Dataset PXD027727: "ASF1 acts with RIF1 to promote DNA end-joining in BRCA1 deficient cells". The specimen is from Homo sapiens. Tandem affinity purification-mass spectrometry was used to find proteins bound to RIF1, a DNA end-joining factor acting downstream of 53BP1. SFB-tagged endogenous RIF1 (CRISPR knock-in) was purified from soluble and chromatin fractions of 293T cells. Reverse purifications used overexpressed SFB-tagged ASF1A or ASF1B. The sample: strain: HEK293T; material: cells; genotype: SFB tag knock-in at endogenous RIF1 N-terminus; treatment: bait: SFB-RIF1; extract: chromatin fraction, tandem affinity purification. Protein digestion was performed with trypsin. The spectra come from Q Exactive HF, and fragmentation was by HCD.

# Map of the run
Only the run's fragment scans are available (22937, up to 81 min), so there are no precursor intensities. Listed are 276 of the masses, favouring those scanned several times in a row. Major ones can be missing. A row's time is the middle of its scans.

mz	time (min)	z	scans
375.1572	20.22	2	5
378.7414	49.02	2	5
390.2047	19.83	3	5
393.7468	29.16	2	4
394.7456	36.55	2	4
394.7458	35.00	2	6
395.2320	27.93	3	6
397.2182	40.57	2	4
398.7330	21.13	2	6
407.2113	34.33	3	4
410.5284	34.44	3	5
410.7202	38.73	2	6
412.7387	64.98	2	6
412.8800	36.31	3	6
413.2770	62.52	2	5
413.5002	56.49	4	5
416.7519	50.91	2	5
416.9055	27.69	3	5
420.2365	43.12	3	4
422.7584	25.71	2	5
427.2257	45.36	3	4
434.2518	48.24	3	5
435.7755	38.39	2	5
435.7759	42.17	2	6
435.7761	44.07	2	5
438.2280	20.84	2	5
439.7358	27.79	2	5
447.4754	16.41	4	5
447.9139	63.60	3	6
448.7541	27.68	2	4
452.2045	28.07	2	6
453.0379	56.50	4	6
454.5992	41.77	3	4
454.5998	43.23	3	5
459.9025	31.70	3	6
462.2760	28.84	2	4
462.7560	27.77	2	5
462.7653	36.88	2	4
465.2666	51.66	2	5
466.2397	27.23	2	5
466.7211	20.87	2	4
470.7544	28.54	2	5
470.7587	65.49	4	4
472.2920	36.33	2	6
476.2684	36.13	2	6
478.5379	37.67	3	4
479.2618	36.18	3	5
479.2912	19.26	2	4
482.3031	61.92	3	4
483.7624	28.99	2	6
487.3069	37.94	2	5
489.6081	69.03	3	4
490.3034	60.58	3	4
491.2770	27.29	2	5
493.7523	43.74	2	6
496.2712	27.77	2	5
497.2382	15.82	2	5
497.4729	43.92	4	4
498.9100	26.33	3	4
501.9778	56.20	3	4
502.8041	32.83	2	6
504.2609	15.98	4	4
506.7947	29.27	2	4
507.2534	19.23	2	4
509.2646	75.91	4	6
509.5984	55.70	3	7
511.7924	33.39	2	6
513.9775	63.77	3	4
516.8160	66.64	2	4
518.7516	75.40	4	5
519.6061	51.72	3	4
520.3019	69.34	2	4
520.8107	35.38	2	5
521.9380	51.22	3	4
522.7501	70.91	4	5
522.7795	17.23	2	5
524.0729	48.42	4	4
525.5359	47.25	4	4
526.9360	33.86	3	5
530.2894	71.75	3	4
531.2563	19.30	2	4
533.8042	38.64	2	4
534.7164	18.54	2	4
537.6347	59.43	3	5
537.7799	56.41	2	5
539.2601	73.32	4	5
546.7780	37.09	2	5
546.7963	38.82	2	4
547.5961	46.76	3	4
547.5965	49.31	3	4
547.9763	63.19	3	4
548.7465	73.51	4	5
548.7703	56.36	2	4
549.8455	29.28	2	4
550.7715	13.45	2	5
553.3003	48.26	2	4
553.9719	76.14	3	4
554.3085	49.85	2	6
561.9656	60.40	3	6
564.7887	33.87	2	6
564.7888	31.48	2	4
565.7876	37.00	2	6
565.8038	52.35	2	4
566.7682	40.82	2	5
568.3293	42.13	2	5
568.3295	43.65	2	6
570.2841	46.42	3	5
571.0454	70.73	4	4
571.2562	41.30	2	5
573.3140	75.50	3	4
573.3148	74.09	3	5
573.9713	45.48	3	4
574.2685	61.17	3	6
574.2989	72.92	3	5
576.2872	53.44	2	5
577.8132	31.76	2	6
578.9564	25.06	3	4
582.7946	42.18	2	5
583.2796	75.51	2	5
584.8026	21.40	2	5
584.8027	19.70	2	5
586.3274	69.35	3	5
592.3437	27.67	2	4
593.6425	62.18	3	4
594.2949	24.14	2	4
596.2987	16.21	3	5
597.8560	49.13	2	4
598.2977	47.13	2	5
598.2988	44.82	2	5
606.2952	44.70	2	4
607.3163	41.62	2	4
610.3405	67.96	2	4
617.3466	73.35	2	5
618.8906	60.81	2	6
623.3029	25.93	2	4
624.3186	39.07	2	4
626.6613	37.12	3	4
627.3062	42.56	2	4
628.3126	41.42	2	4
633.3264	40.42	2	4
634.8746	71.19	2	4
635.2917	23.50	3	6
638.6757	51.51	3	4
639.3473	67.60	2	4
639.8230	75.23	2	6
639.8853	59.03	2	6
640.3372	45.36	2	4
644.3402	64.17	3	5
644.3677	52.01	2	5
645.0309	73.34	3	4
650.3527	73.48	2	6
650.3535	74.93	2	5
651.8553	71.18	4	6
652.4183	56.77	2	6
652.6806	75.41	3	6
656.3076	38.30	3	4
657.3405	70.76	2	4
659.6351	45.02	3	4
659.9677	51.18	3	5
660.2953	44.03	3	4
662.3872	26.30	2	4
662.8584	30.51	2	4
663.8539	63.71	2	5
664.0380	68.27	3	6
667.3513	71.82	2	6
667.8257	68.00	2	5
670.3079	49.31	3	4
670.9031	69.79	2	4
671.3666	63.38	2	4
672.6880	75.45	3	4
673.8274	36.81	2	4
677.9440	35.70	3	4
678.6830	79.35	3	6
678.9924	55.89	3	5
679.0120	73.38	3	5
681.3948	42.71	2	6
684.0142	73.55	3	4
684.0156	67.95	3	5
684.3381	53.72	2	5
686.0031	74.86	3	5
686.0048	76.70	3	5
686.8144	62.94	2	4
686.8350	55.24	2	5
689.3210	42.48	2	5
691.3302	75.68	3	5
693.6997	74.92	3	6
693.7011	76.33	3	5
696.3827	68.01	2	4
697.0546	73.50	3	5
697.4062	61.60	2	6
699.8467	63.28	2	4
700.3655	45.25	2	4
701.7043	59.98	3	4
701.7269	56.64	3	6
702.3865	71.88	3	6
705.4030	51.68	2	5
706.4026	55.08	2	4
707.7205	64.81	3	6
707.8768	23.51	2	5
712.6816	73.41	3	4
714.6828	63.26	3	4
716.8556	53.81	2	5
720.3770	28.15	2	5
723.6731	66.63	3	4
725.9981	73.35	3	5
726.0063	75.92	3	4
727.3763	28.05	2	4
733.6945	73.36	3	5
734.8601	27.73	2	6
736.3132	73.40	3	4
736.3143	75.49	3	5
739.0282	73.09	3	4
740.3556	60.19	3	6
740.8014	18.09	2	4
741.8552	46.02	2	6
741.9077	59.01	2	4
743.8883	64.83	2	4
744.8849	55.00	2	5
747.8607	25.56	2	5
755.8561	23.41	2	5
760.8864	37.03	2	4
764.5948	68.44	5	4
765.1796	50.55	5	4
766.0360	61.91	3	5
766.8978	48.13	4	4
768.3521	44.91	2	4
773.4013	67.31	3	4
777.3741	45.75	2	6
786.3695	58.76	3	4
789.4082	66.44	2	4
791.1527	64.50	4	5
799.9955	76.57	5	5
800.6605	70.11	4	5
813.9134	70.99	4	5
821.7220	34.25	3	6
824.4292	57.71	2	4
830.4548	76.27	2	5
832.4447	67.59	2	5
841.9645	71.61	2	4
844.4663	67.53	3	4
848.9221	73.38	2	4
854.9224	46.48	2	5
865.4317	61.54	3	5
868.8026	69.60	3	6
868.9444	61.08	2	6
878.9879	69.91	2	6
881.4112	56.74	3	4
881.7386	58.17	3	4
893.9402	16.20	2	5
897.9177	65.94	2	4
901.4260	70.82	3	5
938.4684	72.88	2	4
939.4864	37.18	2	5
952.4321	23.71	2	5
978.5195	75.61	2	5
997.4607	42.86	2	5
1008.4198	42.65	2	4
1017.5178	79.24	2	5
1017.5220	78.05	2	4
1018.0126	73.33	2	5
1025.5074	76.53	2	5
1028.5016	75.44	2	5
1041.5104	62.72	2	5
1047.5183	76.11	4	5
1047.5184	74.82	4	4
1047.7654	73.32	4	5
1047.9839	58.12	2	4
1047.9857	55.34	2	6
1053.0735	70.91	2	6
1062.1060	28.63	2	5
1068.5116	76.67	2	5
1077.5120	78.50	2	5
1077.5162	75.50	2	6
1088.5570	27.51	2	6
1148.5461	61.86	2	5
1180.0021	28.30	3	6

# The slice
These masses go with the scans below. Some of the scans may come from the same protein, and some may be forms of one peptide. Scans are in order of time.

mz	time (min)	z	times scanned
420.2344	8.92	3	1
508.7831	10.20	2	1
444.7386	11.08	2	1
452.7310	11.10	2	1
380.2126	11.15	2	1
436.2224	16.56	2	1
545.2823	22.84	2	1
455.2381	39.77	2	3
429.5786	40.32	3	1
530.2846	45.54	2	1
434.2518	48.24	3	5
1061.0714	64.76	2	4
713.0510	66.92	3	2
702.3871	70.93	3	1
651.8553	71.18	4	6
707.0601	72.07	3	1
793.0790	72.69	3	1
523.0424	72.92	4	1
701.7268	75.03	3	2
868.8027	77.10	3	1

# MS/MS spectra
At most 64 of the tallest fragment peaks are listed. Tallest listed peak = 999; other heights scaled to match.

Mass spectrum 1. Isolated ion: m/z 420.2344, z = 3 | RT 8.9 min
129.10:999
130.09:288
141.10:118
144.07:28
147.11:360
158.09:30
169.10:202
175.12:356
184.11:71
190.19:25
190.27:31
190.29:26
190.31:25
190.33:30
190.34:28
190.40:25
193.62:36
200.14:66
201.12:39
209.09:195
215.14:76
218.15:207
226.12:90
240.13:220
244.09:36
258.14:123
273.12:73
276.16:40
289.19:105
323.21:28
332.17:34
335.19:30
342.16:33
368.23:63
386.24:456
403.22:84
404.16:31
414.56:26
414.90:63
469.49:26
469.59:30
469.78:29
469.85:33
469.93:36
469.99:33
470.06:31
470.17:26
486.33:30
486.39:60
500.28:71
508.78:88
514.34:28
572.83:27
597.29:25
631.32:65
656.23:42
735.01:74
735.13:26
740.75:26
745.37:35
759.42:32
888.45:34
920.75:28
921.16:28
Peptide: NKKENMKPAAK
Posterior probability: 0.90
Competing matches: none close
Fragment annotation: y(1)-H2O 129.10; y(1)-NH3 130.09; y(1) 147.11; y(4)++ 193.62; y(2)-H2O 200.14; y(2)-NH3 201.12; y(2) 218.15; b(2)-NH3 226.12; PAA internal 240.13; y(3) 289.19; y(4)-H2O 368.23; y(4) 386.24; precursor-NH3+++ 414.56; y(9)++ 508.78; y(5) 514.34; y(10)++ 572.83; b(5)-NH3 597.29; b(6) 745.37; y(7) 759.42

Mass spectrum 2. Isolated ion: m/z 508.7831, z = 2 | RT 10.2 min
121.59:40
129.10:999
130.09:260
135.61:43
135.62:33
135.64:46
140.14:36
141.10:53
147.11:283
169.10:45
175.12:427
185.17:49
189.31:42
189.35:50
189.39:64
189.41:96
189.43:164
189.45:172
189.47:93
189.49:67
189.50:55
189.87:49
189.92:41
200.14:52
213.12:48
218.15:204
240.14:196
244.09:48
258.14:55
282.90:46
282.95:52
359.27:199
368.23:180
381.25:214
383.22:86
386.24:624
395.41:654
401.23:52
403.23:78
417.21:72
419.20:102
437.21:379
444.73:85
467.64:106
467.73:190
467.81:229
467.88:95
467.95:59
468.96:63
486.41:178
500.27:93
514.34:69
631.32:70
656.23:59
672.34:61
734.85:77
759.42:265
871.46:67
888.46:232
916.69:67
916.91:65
Compared with scan 1, the neutral mass is about 242.13 Da lighter. The peaks in common include scan 1's y(1), y(2), y(4), y(5) and y(7).
Peptide: KENMKPAAK
Posterior probability: 0.99
Competing matches: none close
Fragment annotation: y(1)-H2O 129.10; y(1)-NH3 130.09; y(1) 147.11; y(2)-H2O 200.14; y(2) 218.15; b(2)-H2O 240.14; b(2) 258.14; y(4)-H2O 368.23; y(4) 386.24; y(8)++ 444.73; precursor-NH3++ 500.27; y(5) 514.34; b(5) 631.32; y(7) 759.42; y(8) 888.46

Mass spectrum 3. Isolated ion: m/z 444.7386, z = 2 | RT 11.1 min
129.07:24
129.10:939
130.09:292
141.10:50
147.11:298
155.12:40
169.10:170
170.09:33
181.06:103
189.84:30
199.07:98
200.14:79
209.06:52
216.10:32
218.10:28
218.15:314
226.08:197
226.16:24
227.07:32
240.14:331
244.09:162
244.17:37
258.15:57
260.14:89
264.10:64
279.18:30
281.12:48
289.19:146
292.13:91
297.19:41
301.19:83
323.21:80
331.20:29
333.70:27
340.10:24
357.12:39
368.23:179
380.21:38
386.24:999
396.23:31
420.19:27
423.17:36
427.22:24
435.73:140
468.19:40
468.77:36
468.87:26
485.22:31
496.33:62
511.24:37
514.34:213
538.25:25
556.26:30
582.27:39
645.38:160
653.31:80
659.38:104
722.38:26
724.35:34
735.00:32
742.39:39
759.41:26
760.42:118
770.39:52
Compared with scan 2, this peptide measures about 128.09 Da lighter. Shared peaks include scan 2's y(1), y(2), y(4) and y(5).
Peptide: ENMKPAAK
Posterior probability: 0.90
Competing matches: none close
Fragment annotation: y(1)-H2O 129.10; y(1)-NH3 130.09; PA-CO internal 141.10; y(1) 147.11; PA internal 169.10; y(2)-H2O 200.14; a(2) 216.10; y(2) 218.15; b(2)-H2O 226.08; KP internal 226.16; b(2)-NH3 227.07; PAA internal 240.14; b(2) 244.09; MK internal 260.14; y(3) 289.19; b(5)-NH3++ 292.13; KPA internal 297.19; b(3)-H2O 357.12; y(4)-H2O 368.23; y(7)++ 380.21; y(4) 386.24; precursor-H2O++ 435.73; b(4)-H2O 485.22; y(5) 514.34; b(5)-H2O 582.27; y(6) 645.38; b(6)-H2O 653.31; b(7)-H2O 724.35

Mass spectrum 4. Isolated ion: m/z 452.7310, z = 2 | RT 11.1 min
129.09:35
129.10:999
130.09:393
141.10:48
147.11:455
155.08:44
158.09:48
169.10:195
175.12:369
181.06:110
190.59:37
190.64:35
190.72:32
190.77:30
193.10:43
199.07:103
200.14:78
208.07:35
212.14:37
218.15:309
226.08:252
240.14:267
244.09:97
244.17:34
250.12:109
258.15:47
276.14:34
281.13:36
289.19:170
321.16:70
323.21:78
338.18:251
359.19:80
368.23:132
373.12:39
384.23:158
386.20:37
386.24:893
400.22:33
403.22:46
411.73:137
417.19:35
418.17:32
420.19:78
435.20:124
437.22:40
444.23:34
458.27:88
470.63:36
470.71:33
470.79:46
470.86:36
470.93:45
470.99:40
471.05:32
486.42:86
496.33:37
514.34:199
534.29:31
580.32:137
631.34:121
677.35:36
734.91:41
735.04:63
Relative to scan 3, the neutral mass is about 15.98 Da heavier. The peaks in common include that scan's b(2), y(1), y(2), y(3), y(4) and y(5).
Peptide: ENM(ox)KPAAK
Posterior probability: 0.99
Competing matches: none close
Fragment annotation: y(1)-H2O 129.10; y(1)-NH3 130.09; y(1) 147.11; y(2)-H2O 200.14; y(2) 218.15; b(2)-H2O 226.08; PAA internal 240.14; b(2) 244.09; y(3) 289.19; b(3)-H2O 373.12; y(4) 386.24; M(ox)KPA internal 444.23; y(5) 514.34

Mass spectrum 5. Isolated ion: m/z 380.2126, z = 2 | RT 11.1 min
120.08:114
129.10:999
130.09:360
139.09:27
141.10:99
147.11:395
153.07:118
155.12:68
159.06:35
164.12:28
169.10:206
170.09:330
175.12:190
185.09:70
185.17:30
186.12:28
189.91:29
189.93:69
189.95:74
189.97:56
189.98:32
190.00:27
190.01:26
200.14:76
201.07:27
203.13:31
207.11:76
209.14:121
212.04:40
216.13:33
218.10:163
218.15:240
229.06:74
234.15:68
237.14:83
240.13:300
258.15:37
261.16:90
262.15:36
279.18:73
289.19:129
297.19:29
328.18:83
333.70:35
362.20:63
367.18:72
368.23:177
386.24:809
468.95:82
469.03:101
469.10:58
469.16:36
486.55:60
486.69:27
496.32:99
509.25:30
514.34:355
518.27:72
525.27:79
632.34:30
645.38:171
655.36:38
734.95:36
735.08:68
Compared with scan 3, this peptide measures about 129.05 Da lighter. The peaks in common include scan 3's y(1), y(2), y(3), y(4), y(5) and y(6).
Peptide: NMKPAAK
Posterior probability: 0.99
Competing matches: none close
Fragment annotation: y(1)-H2O 129.10; y(1)-NH3 130.09; y(1) 147.11; y(2)-H2O 200.14; a(2) 218.10; y(2) 218.15; b(2)-NH3 229.06; PAA internal 240.13; y(3) 289.19; KPA internal 297.19; y(4)-H2O 368.23; y(4) 386.24; y(5) 514.34; y(6) 645.38

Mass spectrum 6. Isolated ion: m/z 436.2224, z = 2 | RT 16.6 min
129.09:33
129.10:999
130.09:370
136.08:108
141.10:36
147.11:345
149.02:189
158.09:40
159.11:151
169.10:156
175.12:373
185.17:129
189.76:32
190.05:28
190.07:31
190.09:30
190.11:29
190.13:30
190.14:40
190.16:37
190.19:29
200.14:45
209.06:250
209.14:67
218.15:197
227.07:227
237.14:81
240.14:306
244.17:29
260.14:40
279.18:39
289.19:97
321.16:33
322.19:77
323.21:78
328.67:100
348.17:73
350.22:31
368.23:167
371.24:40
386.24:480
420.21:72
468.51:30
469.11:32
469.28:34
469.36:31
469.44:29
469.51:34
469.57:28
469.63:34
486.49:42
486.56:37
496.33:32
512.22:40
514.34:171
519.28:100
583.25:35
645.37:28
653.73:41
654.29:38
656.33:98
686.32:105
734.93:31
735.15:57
Relative to scan 3, the neutral mass is about 17.03 Da lighter. The peaks in common include that scan's y(1), y(2), y(3), y(4), y(5) and y(6). Moved by the same mass: that scan's b(2) to 227.07.
Peptide: EN(-nh3)MKPAAK
Posterior probability: 0.75
Competing matches: none close
Fragment annotation: y(1)-H2O 129.10; y(1)-NH3 130.09; y(1) 147.11; y(2)-H2O 200.14; b(2)-H2O 209.06; y(2) 218.15; b(2) 227.07; PAA internal 240.14; y(3) 289.19; y(4)-H2O 368.23; y(4) 386.24; y(5) 514.34; b(5) 583.25; y(6) 645.37; b(6) 654.29

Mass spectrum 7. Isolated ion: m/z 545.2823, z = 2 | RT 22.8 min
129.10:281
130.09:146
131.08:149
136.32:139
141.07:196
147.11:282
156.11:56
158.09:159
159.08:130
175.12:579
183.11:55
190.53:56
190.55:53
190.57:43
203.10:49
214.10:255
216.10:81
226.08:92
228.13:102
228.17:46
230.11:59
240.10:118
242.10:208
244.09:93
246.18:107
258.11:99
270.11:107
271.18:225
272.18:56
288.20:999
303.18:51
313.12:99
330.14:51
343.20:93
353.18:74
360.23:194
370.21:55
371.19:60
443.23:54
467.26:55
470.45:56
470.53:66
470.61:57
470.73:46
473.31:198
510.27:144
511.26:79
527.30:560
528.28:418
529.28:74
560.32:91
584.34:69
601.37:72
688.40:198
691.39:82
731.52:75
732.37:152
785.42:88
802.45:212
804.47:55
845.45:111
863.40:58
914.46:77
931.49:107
Peptide: GTENSQLNVK
Posterior probability: 0.99
Competing matches: none close
Fragment annotation: y(1)-H2O 129.10; y(1)-NH3 130.09; a(2) 131.08; b(2)-H2O 141.07; y(1) 147.11; b(2) 159.08; y(2)-H2O 228.17; y(2) 246.18; b(3)-H2O 270.11; NSQ internal 330.14; y(3)-NH3 343.20; y(3) 360.23; NSQL internal 443.23; y(4) 473.31; y(5)-NH3 584.34; y(5) 601.37; y(6) 688.40; y(7)-NH3 785.42; y(7) 802.45; y(8)-NH3 914.46; y(8) 931.49

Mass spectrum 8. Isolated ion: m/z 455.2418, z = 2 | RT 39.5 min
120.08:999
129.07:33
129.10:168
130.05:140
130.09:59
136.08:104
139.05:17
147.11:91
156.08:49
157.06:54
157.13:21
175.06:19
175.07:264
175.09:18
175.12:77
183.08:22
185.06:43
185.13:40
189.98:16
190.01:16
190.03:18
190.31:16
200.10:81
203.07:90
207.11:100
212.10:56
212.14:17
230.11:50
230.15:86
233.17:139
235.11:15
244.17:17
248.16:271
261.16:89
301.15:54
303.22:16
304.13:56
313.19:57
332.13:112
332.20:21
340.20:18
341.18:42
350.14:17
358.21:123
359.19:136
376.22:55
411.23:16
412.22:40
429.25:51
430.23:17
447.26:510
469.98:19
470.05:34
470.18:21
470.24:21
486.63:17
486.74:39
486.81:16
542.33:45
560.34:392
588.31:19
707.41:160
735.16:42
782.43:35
Peptide: DSFLAQTK
Posterior probability: 0.99
Competing matches: none close
Fragment annotation: Imm-F 120.08; y(1)-H2O 129.10; y(1)-NH3 130.09; y(1) 147.11; LA-CO internal 157.13; a(2) 175.07; b(2)-H2O 185.06; LA internal 185.13; AQ internal 200.10; b(2) 203.07; SF-CO internal 207.11; QT-H2O internal 212.10; QT internal 230.11; y(2)-H2O 230.15; FL-CO internal 233.17; SF internal 235.11; y(2) 248.16; FL internal 261.16; AQT internal 301.15; LAQ internal 313.19; b(3)-H2O 332.13; FLA internal 332.20; b(3) 350.14; y(3)-H2O 358.21; y(3)-NH3 359.19; y(3) 376.22; y(4)-H2O 429.25; y(4)-NH3 430.23; y(4) 447.26; y(5)-H2O 542.33; y(5) 560.34; y(6) 707.41

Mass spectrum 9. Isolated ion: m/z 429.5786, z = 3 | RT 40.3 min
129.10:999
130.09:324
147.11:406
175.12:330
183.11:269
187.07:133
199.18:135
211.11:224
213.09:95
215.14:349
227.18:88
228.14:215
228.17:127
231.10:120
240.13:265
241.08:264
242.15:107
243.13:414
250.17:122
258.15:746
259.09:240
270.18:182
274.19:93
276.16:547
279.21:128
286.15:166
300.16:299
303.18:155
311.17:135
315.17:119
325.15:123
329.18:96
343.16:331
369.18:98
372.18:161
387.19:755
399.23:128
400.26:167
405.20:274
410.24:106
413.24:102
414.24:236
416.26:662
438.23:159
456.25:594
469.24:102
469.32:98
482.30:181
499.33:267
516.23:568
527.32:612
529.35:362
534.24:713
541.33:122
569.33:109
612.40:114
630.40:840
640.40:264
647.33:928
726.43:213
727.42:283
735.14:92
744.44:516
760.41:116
Peptide: VKGEILLEEEK
Posterior probability: 0.99
Competing matches: none close
Fragment annotation: y(1)-H2O 129.10; y(1)-NH3 130.09; y(1) 147.11; b(2) 228.17; y(2)-H2O 258.15; y(2) 276.16; GEI internal 300.16; KGE internal 315.17; LEE internal 372.18; y(3)-H2O 387.19; y(3) 405.20; GEIL internal 413.24; b(4) 414.24; a(5) 499.33; y(4)-H2O 516.23; b(5) 527.32; y(4) 534.24; b(6) 640.40; y(5) 647.33; y(6) 760.41
Looks chimeric with: LNTLLQR, 2+, precursor 429.26. Ions: y(1) 175.12; b(2) 228.14; y(2) 303.18; b(3) 329.18; y(3) 416.26; y(4) 529.35; y(5) 630.40; y(6) 744.44

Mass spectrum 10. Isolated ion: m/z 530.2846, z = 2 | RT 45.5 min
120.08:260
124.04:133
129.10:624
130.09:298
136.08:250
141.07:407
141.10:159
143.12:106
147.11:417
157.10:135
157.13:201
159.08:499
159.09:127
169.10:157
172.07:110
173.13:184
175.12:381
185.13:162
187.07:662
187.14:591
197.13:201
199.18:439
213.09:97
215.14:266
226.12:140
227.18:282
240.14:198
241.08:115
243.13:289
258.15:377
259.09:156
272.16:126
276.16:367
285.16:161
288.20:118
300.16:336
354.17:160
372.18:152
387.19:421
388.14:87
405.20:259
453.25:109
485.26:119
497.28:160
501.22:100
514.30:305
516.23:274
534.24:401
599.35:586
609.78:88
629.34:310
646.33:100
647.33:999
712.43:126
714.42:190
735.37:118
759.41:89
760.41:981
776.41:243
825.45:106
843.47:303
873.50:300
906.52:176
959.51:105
Compared with scan 9, the neutral mass is about 227.16 Da lighter. Shared peaks include scan 9's y(1), y(2), y(3), y(4), y(5) and y(6). Shifted by that mass: that scan's b(4) to 187.07 (b(2) here), b(5) to 300.16 (b(3) here).
Peptide: GEILLEEEK
Posterior probability: 0.99
Competing matches: none close
Fragment annotation: y(1)-H2O 129.10; y(1)-NH3 130.09; y(1) 147.11; a(2) 159.08; b(2) 187.07; y(2)-H2O 258.15; a(3) 272.16; y(2) 276.16; b(3) 300.16; LEE internal 372.18; y(3)-H2O 387.19; EEE internal 388.14; y(3) 405.20; LLEE internal 485.26; LEEE internal 501.22; y(4)-H2O 516.23; y(4) 534.24; y(5) 647.33; y(6) 760.41; y(7) 873.50

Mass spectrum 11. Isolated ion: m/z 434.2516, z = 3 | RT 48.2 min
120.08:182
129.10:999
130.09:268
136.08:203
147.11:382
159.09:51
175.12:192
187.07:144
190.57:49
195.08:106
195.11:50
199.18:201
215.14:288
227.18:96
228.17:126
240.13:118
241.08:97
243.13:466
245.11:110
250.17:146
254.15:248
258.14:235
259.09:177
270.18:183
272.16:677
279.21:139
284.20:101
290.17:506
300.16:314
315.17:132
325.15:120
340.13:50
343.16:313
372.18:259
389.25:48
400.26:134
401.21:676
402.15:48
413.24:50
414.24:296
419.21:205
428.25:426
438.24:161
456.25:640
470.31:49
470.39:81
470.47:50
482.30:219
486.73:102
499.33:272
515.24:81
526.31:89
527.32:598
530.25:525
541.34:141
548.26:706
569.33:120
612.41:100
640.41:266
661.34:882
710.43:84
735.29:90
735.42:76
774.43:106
Against scan 9, this peptide measures about 14.02 Da heavier. The peaks in common include scan 9's b(2), b(4), b(5), b(6) and y(1). Shifted by that mass: that scan's y(2) to 290.17, y(3) to 419.21, y(4) to 548.26, y(5) to 661.34, y(6) to 774.43.
Peptide: VKGEILLEEE(me)K
Posterior probability: 0.85
Competing matches: none close
Fragment annotation: y(1)-H2O 129.10; y(1)-NH3 130.09; y(1) 147.11; GE internal 187.07; IL-CO internal 199.18; EI-CO internal 215.14; IL internal 227.18; b(2) 228.17; EE-H2O internal 241.08; EI internal 243.13; EE internal 259.09; y(2)-H2O 272.16; y(2) 290.17; GEI internal 300.16; KGE internal 315.17; LEE internal 372.18; y(3)-H2O 401.21; EEE(me) internal 402.15; GEIL internal 413.24; b(4) 414.24; y(3) 419.21; precursor-H2O+++ 428.25; a(5) 499.33; LEEE(me) internal 515.24; b(5) 527.32; y(4)-H2O 530.25; y(4) 548.26; a(6) 612.41; b(6) 640.41; y(5) 661.34; y(6) 774.43

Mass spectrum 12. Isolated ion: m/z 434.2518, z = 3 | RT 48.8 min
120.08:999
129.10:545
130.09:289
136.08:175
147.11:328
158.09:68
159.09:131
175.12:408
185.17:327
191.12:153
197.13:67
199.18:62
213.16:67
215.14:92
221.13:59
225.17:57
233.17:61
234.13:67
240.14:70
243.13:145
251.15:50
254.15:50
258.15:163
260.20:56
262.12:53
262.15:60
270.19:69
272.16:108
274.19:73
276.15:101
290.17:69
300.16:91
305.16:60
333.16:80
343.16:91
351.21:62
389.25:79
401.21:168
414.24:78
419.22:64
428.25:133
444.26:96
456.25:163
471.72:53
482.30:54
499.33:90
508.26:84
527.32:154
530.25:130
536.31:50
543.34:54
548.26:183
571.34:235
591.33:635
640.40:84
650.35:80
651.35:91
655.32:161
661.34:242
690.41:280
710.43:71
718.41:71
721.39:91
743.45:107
The same precursor as scan 11. A modification may sit on another residue here, which would move the fragments between the two sites. The peaks in common include scan 11's b(4), b(5), b(6), y(1), y(3), y(4) and y(5).
Peptide: VKGEILLEE(me)EK
Posterior probability: 0.55
Competing matches: VKGEILLEEE(me)K (0.35)
Fragment annotation for the first candidate: y(1)-H2O 129.10; y(1)-NH3 130.09; y(1) 147.11; y(2)-H2O 258.15; y(2) 276.15; GEI internal 300.16; y(3)-H2O 401.21; b(4) 414.24; y(3) 419.22; precursor-H2O+++ 428.25; y(7)++ 444.26; a(5) 499.33; b(5) 527.32; y(4)-H2O 530.25; y(4) 548.26; b(6) 640.40; y(5) 661.34

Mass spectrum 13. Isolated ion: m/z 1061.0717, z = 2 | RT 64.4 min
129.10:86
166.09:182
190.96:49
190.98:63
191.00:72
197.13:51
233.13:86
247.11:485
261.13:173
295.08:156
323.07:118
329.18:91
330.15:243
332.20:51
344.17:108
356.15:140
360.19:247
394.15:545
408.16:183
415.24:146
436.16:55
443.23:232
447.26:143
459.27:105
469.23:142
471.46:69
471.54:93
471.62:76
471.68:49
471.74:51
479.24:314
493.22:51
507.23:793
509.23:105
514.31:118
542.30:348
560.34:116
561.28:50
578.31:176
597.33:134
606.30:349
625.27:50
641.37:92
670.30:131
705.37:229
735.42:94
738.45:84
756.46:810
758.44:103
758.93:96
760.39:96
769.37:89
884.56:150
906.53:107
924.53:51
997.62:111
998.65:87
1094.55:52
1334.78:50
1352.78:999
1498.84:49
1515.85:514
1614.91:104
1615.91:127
Peptide: VM(ox)M(ox)LVYPEELKPVLTQAK
Posterior probability: 0.99
Competing matches: none close
Fragment annotation: y(1)-H2O 129.10; PV internal 197.13; M(ox)L-CO internal 233.13; b(2) 247.11; M(ox)L internal 261.13; M(ox)M(ox) internal 295.08; y(3)-NH3 329.18; b(3)-CH4SO 330.15; PEE internal 356.15; M(ox)LV internal 360.19; b(3) 394.15; M(ox)M(ox)L internal 408.16; b(4)-CH4SO 443.23; y(4) 447.26; PEEL internal 469.23; a(4) 479.24; b(4) 507.23; b(5)-CH4SO 542.30; y(5) 560.34; a(5) 578.31; PEELK internal 597.33; b(5) 606.30; b(6)-CH4SO 705.37; y(7)-H2O 738.45; y(7) 756.46; b(6) 769.37; y(8) 884.56; y(12)-H2O 1334.78; y(12) 1352.78; y(13) 1515.85; y(14) 1614.91; y(14) isotope 1615.91

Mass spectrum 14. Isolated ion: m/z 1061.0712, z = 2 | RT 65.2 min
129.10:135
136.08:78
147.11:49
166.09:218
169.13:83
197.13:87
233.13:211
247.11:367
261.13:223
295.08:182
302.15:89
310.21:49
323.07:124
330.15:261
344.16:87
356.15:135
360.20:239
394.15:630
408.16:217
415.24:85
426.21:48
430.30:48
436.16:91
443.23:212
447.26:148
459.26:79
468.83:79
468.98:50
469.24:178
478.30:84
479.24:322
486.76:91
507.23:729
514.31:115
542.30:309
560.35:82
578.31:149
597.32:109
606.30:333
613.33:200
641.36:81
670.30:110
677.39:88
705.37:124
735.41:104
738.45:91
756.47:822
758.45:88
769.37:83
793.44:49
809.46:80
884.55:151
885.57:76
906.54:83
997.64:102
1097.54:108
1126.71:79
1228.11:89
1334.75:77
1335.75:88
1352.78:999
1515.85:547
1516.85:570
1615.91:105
The same precursor as scan 13. The peaks in common include that scan's b(5), b(6), y(4), y(5), y(7), y(8), y(12) and y(13).
Peptide: VM(ox)M(ox)LVYPEELKPVLTQAK
Posterior probability: 0.99
Competing matches: none close
Fragment annotation: y(1)-H2O 129.10; Imm-Y 136.08; y(1) 147.11; PV-CO internal 169.13; PV internal 197.13; M(ox)L-CO internal 233.13; b(2) 247.11; M(ox)L internal 261.13; M(ox)M(ox) internal 295.08; PVL internal 310.21; b(3)-CH4SO 330.15; PEE internal 356.15; M(ox)LV internal 360.20; b(3) 394.15; M(ox)M(ox)L internal 408.16; b(4)-CH4SO 443.23; y(4) 447.26; a(4) 479.24; b(4) 507.23; b(5)-CH4SO 542.30; y(5) 560.35; a(5) 578.31; PEELK internal 597.32; b(5) 606.30; b(6)-CH4SO 705.37; y(7)-H2O 738.45; y(7) 756.47; b(6) 769.37; y(8) 884.55; y(9) 997.64; y(12)-H2O 1334.75; y(12)-NH3 1335.75; y(12) 1352.78; y(13) 1515.85; y(13) isotope 1516.85

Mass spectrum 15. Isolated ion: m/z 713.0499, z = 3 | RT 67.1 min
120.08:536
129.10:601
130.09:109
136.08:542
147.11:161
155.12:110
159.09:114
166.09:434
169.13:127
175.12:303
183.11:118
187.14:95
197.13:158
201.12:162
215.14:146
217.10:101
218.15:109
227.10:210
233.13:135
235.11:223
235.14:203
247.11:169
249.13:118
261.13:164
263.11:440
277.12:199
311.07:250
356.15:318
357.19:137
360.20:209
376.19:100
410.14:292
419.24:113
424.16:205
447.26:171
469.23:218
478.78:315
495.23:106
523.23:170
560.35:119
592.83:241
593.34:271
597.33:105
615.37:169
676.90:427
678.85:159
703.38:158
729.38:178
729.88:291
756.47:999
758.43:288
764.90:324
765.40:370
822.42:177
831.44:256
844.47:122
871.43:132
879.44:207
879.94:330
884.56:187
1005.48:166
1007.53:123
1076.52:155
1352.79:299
Relative to scan 13, this peptide measures about 16.00 Da heavier. Shared peaks include scan 13's y(4), y(5), y(7), y(8) and y(12). Shifted by that mass: scan 13's b(2) to 263.11, b(3) to 410.14, b(4) to 523.23.
Peptide: VM(diox)M(ox)LVYPEELKPVLTQAK
Posterior probability: 0.90
Competing matches: none close
Fragment annotation: y(1)-H2O 129.10; y(1)-NH3 130.09; Imm-Y 136.08; y(1) 147.11; y(2)-NH3 201.12; y(2) 218.15; a(2) 235.11; b(2) 263.11; PEE internal 356.15; M(ox)LV internal 360.20; b(3) 410.14; M(diox)M(ox)L internal 424.16; y(4) 447.26; PEEL internal 469.23; a(4) 495.23; b(4) 523.23; y(5) 560.35; PEELK internal 597.33; y(12)++ 676.90; y(7) 756.47; y(13)++ 758.43; y(8) 884.56; y(12) 1352.79

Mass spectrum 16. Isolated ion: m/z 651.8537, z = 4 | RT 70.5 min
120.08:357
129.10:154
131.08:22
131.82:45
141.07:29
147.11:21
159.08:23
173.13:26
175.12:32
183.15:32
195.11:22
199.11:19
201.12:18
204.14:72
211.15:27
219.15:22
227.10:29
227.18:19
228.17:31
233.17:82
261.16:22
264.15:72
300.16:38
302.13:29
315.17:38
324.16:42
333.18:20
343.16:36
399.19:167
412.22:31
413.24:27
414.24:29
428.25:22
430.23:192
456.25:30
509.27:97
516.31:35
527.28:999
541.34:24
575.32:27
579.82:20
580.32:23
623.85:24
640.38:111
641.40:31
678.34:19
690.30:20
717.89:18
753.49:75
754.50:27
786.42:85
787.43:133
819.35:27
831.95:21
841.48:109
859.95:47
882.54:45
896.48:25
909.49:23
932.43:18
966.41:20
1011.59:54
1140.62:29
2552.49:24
Against scan 9, the neutral mass is about 1317.67 Da heavier. Recurring here: scan 9's b(2), b(4) and y(1).
Peptide: VKGEILLEEEKSTDFVFIPPEGK
Posterior probability: 0.99
Competing matches: none close
Fragment annotation: Imm-F 120.08; y(1)-H2O 129.10; y(1) 147.11; PP internal 195.11; b(4)-NH3++ 199.11; y(2) 204.14; b(2)-NH3 211.15; PE internal 227.10; IL internal 227.18; b(2) 228.17; FI-CO internal 233.17; FI internal 261.16; y(5)++ 264.15; GEI internal 300.16; y(3)-H2O 315.17; PPE internal 324.16; y(3) 333.18; y(4)-H2O 412.22; GEIL internal 413.24; b(4) 414.24; KGEI internal 428.25; y(4) 430.23; y(5)-H2O 509.27; y(5) 527.28; b(7) 753.49; b(14)++ 786.42; y(7) 787.43; b(15)++ 859.95; b(8) 882.54; b(16)++ 909.49; b(9) 1011.59; b(10) 1140.62

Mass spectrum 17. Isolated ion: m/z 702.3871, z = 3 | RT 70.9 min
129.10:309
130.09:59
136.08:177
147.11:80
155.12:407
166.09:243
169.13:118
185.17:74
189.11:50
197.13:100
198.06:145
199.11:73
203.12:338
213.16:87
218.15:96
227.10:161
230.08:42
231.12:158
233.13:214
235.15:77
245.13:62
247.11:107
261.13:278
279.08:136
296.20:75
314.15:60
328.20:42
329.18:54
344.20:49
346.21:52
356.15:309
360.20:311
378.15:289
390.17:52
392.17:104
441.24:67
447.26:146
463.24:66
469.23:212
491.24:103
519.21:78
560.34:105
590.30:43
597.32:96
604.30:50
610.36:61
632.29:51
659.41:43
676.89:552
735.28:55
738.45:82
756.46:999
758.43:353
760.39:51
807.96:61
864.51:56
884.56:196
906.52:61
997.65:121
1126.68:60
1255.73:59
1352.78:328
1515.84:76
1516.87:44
Relative to scan 14, the neutral mass is about 15.99 Da lighter. The peaks in common include that scan's y(1), y(4), y(5), y(7), y(8), y(9), y(12) and y(13). Shifted by that mass: that scan's b(2) to 231.12, b(3) to 378.15, b(4) to 491.24, b(5) to 590.30.
Peptide: VMM(ox)LVYPEELKPVLTQAK
Posterior probability: 0.50
Competing matches: VM(ox)MLVYPEELKPVLTQAK (0.45)
Fragment annotation for the first candidate: y(1)-H2O 129.10; y(1)-NH3 130.09; Imm-Y 136.08; y(1) 147.11; PV-CO internal 169.13; LV-CO internal 185.17; PV internal 197.13; PE-CO internal 199.11; a(2) 203.12; LV internal 213.16; y(2) 218.15; PE internal 227.10; b(2) 231.12; M(ox)L-CO internal 233.13; M(ox)L internal 261.13; MM(ox) internal 279.08; b(3)-CH4SO 314.15; y(3)-H2O 328.20; y(3)-NH3 329.18; y(3) 346.21; PEE internal 356.15; M(ox)LV internal 360.20; b(3) 378.15; YPE internal 390.17; MM(ox)L internal 392.17; y(4) 447.26; a(4) 463.24; PEEL internal 469.23; b(4) 491.24; YPEE internal 519.21; y(5) 560.34; b(5) 590.30; PEELK internal 597.32; PVLTQA internal 610.36; y(6) 659.41; y(12)++ 676.89; y(7)-H2O 738.45; y(7) 756.46; y(13)++ 758.43; y(14)++ 807.96; y(15)++ 864.51; y(8) 884.56; y(9) 997.65; y(10) 1126.68; y(11) 1255.73; y(12) 1352.78; y(13) 1515.84

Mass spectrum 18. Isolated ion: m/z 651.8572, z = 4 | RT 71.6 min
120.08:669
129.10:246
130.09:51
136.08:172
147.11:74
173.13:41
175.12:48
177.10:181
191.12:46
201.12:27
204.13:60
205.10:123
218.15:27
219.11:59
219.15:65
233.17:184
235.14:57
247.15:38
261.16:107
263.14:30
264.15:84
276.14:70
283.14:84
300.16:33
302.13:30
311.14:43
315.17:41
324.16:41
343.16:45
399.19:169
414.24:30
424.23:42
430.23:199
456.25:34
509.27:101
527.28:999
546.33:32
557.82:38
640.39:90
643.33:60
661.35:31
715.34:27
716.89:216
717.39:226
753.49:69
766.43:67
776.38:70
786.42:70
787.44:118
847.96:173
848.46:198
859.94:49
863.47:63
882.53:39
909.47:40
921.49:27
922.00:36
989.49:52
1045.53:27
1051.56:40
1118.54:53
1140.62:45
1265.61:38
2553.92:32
The same precursor as scan 16. The peaks in common include that scan's b(14)++, b(15)++, y(1), y(2), y(4), y(5), y(5)++ and y(7).
Peptide: VKGEILLEEEKSTDFVFIPPEGK
Posterior probability: 0.90
Competing matches: none close
Fragment annotation: Imm-F 120.08; y(1)-H2O 129.10; y(1)-NH3 130.09; y(1) 147.11; y(2) 204.13; FV-CO internal 219.15; FI-CO internal 233.17; FV internal 247.15; FI internal 261.16; y(5)++ 264.15; GEI internal 300.16; y(3)-H2O 315.17; PPE internal 324.16; b(4) 414.24; y(4) 430.23; y(5)-H2O 509.27; y(5) 527.28; b(7) 753.49; b(14)++ 786.42; y(7) 787.44; b(15)++ 859.94; b(8) 882.53; b(10) 1140.62

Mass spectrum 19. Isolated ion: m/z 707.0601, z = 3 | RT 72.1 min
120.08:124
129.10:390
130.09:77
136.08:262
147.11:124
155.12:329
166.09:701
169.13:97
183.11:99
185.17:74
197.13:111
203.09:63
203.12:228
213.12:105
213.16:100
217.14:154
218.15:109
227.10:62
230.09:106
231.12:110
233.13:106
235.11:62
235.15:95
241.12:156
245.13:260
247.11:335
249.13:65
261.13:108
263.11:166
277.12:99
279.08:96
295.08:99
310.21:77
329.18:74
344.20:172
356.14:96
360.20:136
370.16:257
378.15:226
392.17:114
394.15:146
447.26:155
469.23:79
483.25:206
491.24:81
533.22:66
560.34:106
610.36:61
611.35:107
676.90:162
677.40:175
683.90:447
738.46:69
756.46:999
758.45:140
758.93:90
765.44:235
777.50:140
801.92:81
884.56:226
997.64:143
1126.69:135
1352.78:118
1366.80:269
Compared with scan 14, the neutral mass is about 1.97 Da lighter. Shared peaks include that scan's b(2), y(1), y(4), y(5), y(7), y(8) and y(9).
Peptide: VM(ox)MLVYPE(me)ELKPVLTQAK
Posterior probability: 0.75
Competing matches: VMM(ox)LVYPE(me)ELKPVLTQAK (0.10)
Fragment annotation for the first candidate: y(1)-H2O 129.10; y(1)-NH3 130.09; Imm-Y 136.08; y(1) 147.11; b(2)-CH4SO 183.11; y(2) 218.15; b(2) 247.11; PVL internal 310.21; y(3)-NH3 329.18; MLV internal 344.20; VYP internal 360.20; PE(me)E internal 370.16; b(3) 378.15; M(ox)ML internal 392.17; y(4) 447.26; PE(me)EL internal 483.25; b(4) 491.24; YPE(me)E internal 533.22; y(5) 560.34; PVLTQA internal 610.36; PE(me)ELK internal 611.35; y(12)++ 683.90; y(7)-H2O 738.46; y(7) 756.46; y(13)++ 765.44; y(8) 884.56; y(9) 997.64; y(10) 1126.69; y(12) 1366.80

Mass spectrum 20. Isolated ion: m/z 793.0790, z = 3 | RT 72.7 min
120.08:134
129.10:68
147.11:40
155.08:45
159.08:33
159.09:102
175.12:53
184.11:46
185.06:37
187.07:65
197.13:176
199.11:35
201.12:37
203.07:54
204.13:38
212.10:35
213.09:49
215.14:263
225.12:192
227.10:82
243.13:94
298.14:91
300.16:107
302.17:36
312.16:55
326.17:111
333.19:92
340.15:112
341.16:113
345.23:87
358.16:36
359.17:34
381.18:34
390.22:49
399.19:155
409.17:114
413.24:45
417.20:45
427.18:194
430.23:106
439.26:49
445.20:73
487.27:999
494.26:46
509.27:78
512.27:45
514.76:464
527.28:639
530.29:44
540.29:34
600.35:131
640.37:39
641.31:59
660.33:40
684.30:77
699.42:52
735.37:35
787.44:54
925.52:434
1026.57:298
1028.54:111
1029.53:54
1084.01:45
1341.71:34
Compared with scan 16, the neutral mass is about 227.17 Da lighter. Shared peaks include that scan's y(1), y(2), y(4), y(5) and y(7). Shifted by that mass: that scan's b(4) to 187.07 (b(2) here).
Peptide: GEILLEEEKSTDFVFIPPEGK
Posterior probability: 0.90
Competing matches: none close
Fragment annotation: Imm-F 120.08; y(1)-H2O 129.10; y(1) 147.11; a(2) 159.08; b(2) 187.07; y(2) 204.13; b(3) 300.16; PPEG internal 381.18; b(4) 413.24; y(4) 430.23; y(5)-H2O 509.27; b(9)-H2O++ 512.27; y(5) 527.28; y(6) 640.37; y(12)-NH3++ 660.33; y(7) 787.44

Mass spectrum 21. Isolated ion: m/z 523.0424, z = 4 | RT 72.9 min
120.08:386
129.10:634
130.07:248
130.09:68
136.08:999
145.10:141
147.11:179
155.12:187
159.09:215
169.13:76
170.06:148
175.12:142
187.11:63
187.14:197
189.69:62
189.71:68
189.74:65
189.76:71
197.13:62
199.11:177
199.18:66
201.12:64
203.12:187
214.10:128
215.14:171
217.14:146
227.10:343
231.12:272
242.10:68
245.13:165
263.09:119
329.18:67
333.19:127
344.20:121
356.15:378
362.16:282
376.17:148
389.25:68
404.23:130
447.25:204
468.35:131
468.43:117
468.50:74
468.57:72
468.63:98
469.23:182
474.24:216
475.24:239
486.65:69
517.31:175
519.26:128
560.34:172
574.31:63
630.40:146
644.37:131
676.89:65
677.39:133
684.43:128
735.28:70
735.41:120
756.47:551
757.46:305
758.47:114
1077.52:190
Relative to scan 14, the neutral mass is about 31.99 Da lighter. Recurring here: that scan's y(1), y(4), y(5) and y(7). Moved by the same mass: that scan's b(3) to 362.16, b(4) to 475.24, b(5) to 574.31.
Peptide: VMMLVYPEELKPVLTQAK
Posterior probability: 0.99
Competing matches: none close
Fragment annotation: y(1)-H2O 129.10; y(1)-NH3 130.09; Imm-Y 136.08; y(1) 147.11; y(2)-NH3 201.12; a(2) 203.12; b(2) 231.12; y(3)-NH3 329.18; MLV internal 344.20; PEE internal 356.15; b(3) 362.16; MML internal 376.17; y(4) 447.25; PEEL internal 469.23; b(4) 475.24; y(5) 560.34; b(5) 574.31; y(12)++ 676.89; y(7) 756.47

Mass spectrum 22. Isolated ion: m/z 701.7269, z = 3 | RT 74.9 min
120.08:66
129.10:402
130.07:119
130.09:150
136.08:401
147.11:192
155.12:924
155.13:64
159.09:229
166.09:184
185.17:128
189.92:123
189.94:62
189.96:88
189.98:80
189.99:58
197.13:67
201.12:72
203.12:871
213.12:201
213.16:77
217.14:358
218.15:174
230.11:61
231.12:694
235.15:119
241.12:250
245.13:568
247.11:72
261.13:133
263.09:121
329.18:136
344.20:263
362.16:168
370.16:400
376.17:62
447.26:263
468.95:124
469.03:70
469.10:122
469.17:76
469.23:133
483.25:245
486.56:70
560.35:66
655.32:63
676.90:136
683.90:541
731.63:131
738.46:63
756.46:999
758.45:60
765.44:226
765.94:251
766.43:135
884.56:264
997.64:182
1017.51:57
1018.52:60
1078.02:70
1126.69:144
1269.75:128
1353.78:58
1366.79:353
Against scan 21, the neutral mass is about 14.02 Da heavier. Shared peaks include scan 21's b(2), b(3), y(1), y(4), y(5) and y(7). Moved by the same mass, divided by the ion's charge: scan 21's y(12)++ to 683.90.
Peptide: VMMLVYPE(me)ELKPVLTQAK
Posterior probability: 0.85
Competing matches: VMMLVYPEE(me)LKPVLTQAK (0.05)
Fragment annotation for the first candidate: y(1)-H2O 129.10; y(1)-NH3 130.09; Imm-Y 136.08; y(1) 147.11; LV-CO internal 185.17; PV internal 197.13; y(2)-NH3 201.12; a(2) 203.12; PE(me)-CO internal 213.12; LV internal 213.16; ML-CO internal 217.14; y(2) 218.15; TQ internal 230.11; b(2) 231.12; PE(me) internal 241.12; ML internal 245.13; YP internal 261.13; MM internal 263.09; y(3)-NH3 329.18; MLV internal 344.20; b(3) 362.16; PE(me)E internal 370.16; MML internal 376.17; y(4) 447.26; PE(me)EL internal 483.25; y(5) 560.35; y(12)++ 683.90; y(7)-H2O 738.46; y(7) 756.46; y(13)++ 765.44; y(13)++ isotope 765.94; y(8) 884.56; y(9) 997.64; y(10) 1126.69; y(11) 1269.75; y(12) 1366.79

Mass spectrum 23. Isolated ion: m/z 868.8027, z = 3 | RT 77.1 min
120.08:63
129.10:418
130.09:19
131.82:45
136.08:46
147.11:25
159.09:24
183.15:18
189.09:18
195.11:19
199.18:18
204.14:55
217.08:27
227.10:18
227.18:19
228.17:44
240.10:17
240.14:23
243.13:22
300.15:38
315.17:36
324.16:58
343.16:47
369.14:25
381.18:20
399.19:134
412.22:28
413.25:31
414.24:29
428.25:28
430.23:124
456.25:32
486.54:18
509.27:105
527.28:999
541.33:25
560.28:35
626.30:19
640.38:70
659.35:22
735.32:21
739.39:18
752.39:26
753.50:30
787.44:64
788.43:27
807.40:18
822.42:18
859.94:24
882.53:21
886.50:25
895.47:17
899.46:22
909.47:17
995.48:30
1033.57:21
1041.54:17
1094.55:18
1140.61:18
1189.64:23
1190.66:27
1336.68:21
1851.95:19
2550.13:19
Same neutral mass as scan 16, at another charge, but 7 min later. Recurring here: scan 16's b(10), b(15)++, b(16)++, y(1), y(2), y(4), y(5) and y(7).
Peptide: VKGEILLEEEKSTDFVFIPPEGK
Posterior probability: 0.99
Competing matches: none close
Fragment annotation: Imm-F 120.08; y(1)-H2O 129.10; y(1)-NH3 130.09; y(1) 147.11; ST internal 189.09; PP internal 195.11; IL-CO internal 199.18; y(2) 204.14; TD internal 217.08; PE internal 227.10; IL internal 227.18; b(2) 228.17; EI internal 243.13; GEI internal 300.15; y(3)-H2O 315.17; PPE internal 324.16; PPEG internal 381.18; y(4)-H2O 412.22; b(4) 414.24; KGEI internal 428.25; y(4) 430.23; y(5)-H2O 509.27; y(5) 527.28; y(6) 640.38; y(7) 787.44; b(15)++ 859.94; b(8) 882.53; y(8) 886.50; b(16)++ 909.47; y(9) 1033.57; b(10) 1140.61; y(12) 1336.68

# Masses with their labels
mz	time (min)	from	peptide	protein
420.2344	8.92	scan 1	NKKENMKPAAK	RIF1
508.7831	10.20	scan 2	KENMKPAAK	RIF1
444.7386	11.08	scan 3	ENMKPAAK	RIF1
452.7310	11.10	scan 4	ENM(ox)KPAAK	RIF1
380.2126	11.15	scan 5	NMKPAAK	RIF1
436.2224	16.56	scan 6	EN(-nh3)MKPAAK (uncertain)	RIF1, if the peptide is right
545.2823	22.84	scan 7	GTENSQLNVK	RIF1
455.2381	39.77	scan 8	DSFLAQTK	RIF1
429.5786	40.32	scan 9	VKGEILLEEEK	RIF1
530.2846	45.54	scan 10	GEILLEEEK	RIF1
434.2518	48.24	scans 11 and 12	VKGEILLEEE(me)K	RIF1
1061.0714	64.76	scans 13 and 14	VM(ox)M(ox)LVYPEELKPVLTQAK	RIF1
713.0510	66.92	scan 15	VM(diox)M(ox)LVYPEELKPVLTQAK	RIF1
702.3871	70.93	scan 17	VMM(ox)LVYPEELKPVLTQAK (site uncertain)	RIF1
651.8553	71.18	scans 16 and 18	VKGEILLEEEKSTDFVFIPPEGK	RIF1
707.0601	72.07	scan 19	VM(ox)MLVYPE(me)ELKPVLTQAK (site uncertain)	RIF1
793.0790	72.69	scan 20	GEILLEEEKSTDFVFIPPEGK	RIF1
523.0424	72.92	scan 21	VMMLVYPEELKPVLTQAK	RIF1
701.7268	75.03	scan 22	VMMLVYPE(me)ELKPVLTQAK (site uncertain)	RIF1
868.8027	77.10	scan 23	VKGEILLEEEKSTDFVFIPPEGK	RIF1

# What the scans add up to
- Scans 1, 2, 3, 4, 5, 7, 8, 9, 10, 11, 12, 13, 14, 15, 16, 17, 18, 19, 20, 21, 22 and 23: 11 peptides of Telomere-associated protein RIF1 (RIF1, Q5UIP0). These scans cover residues 942-959, 985-994, 1007-1025 and 1035-1057 of its 2472 residues. Scan 6 may belong here too.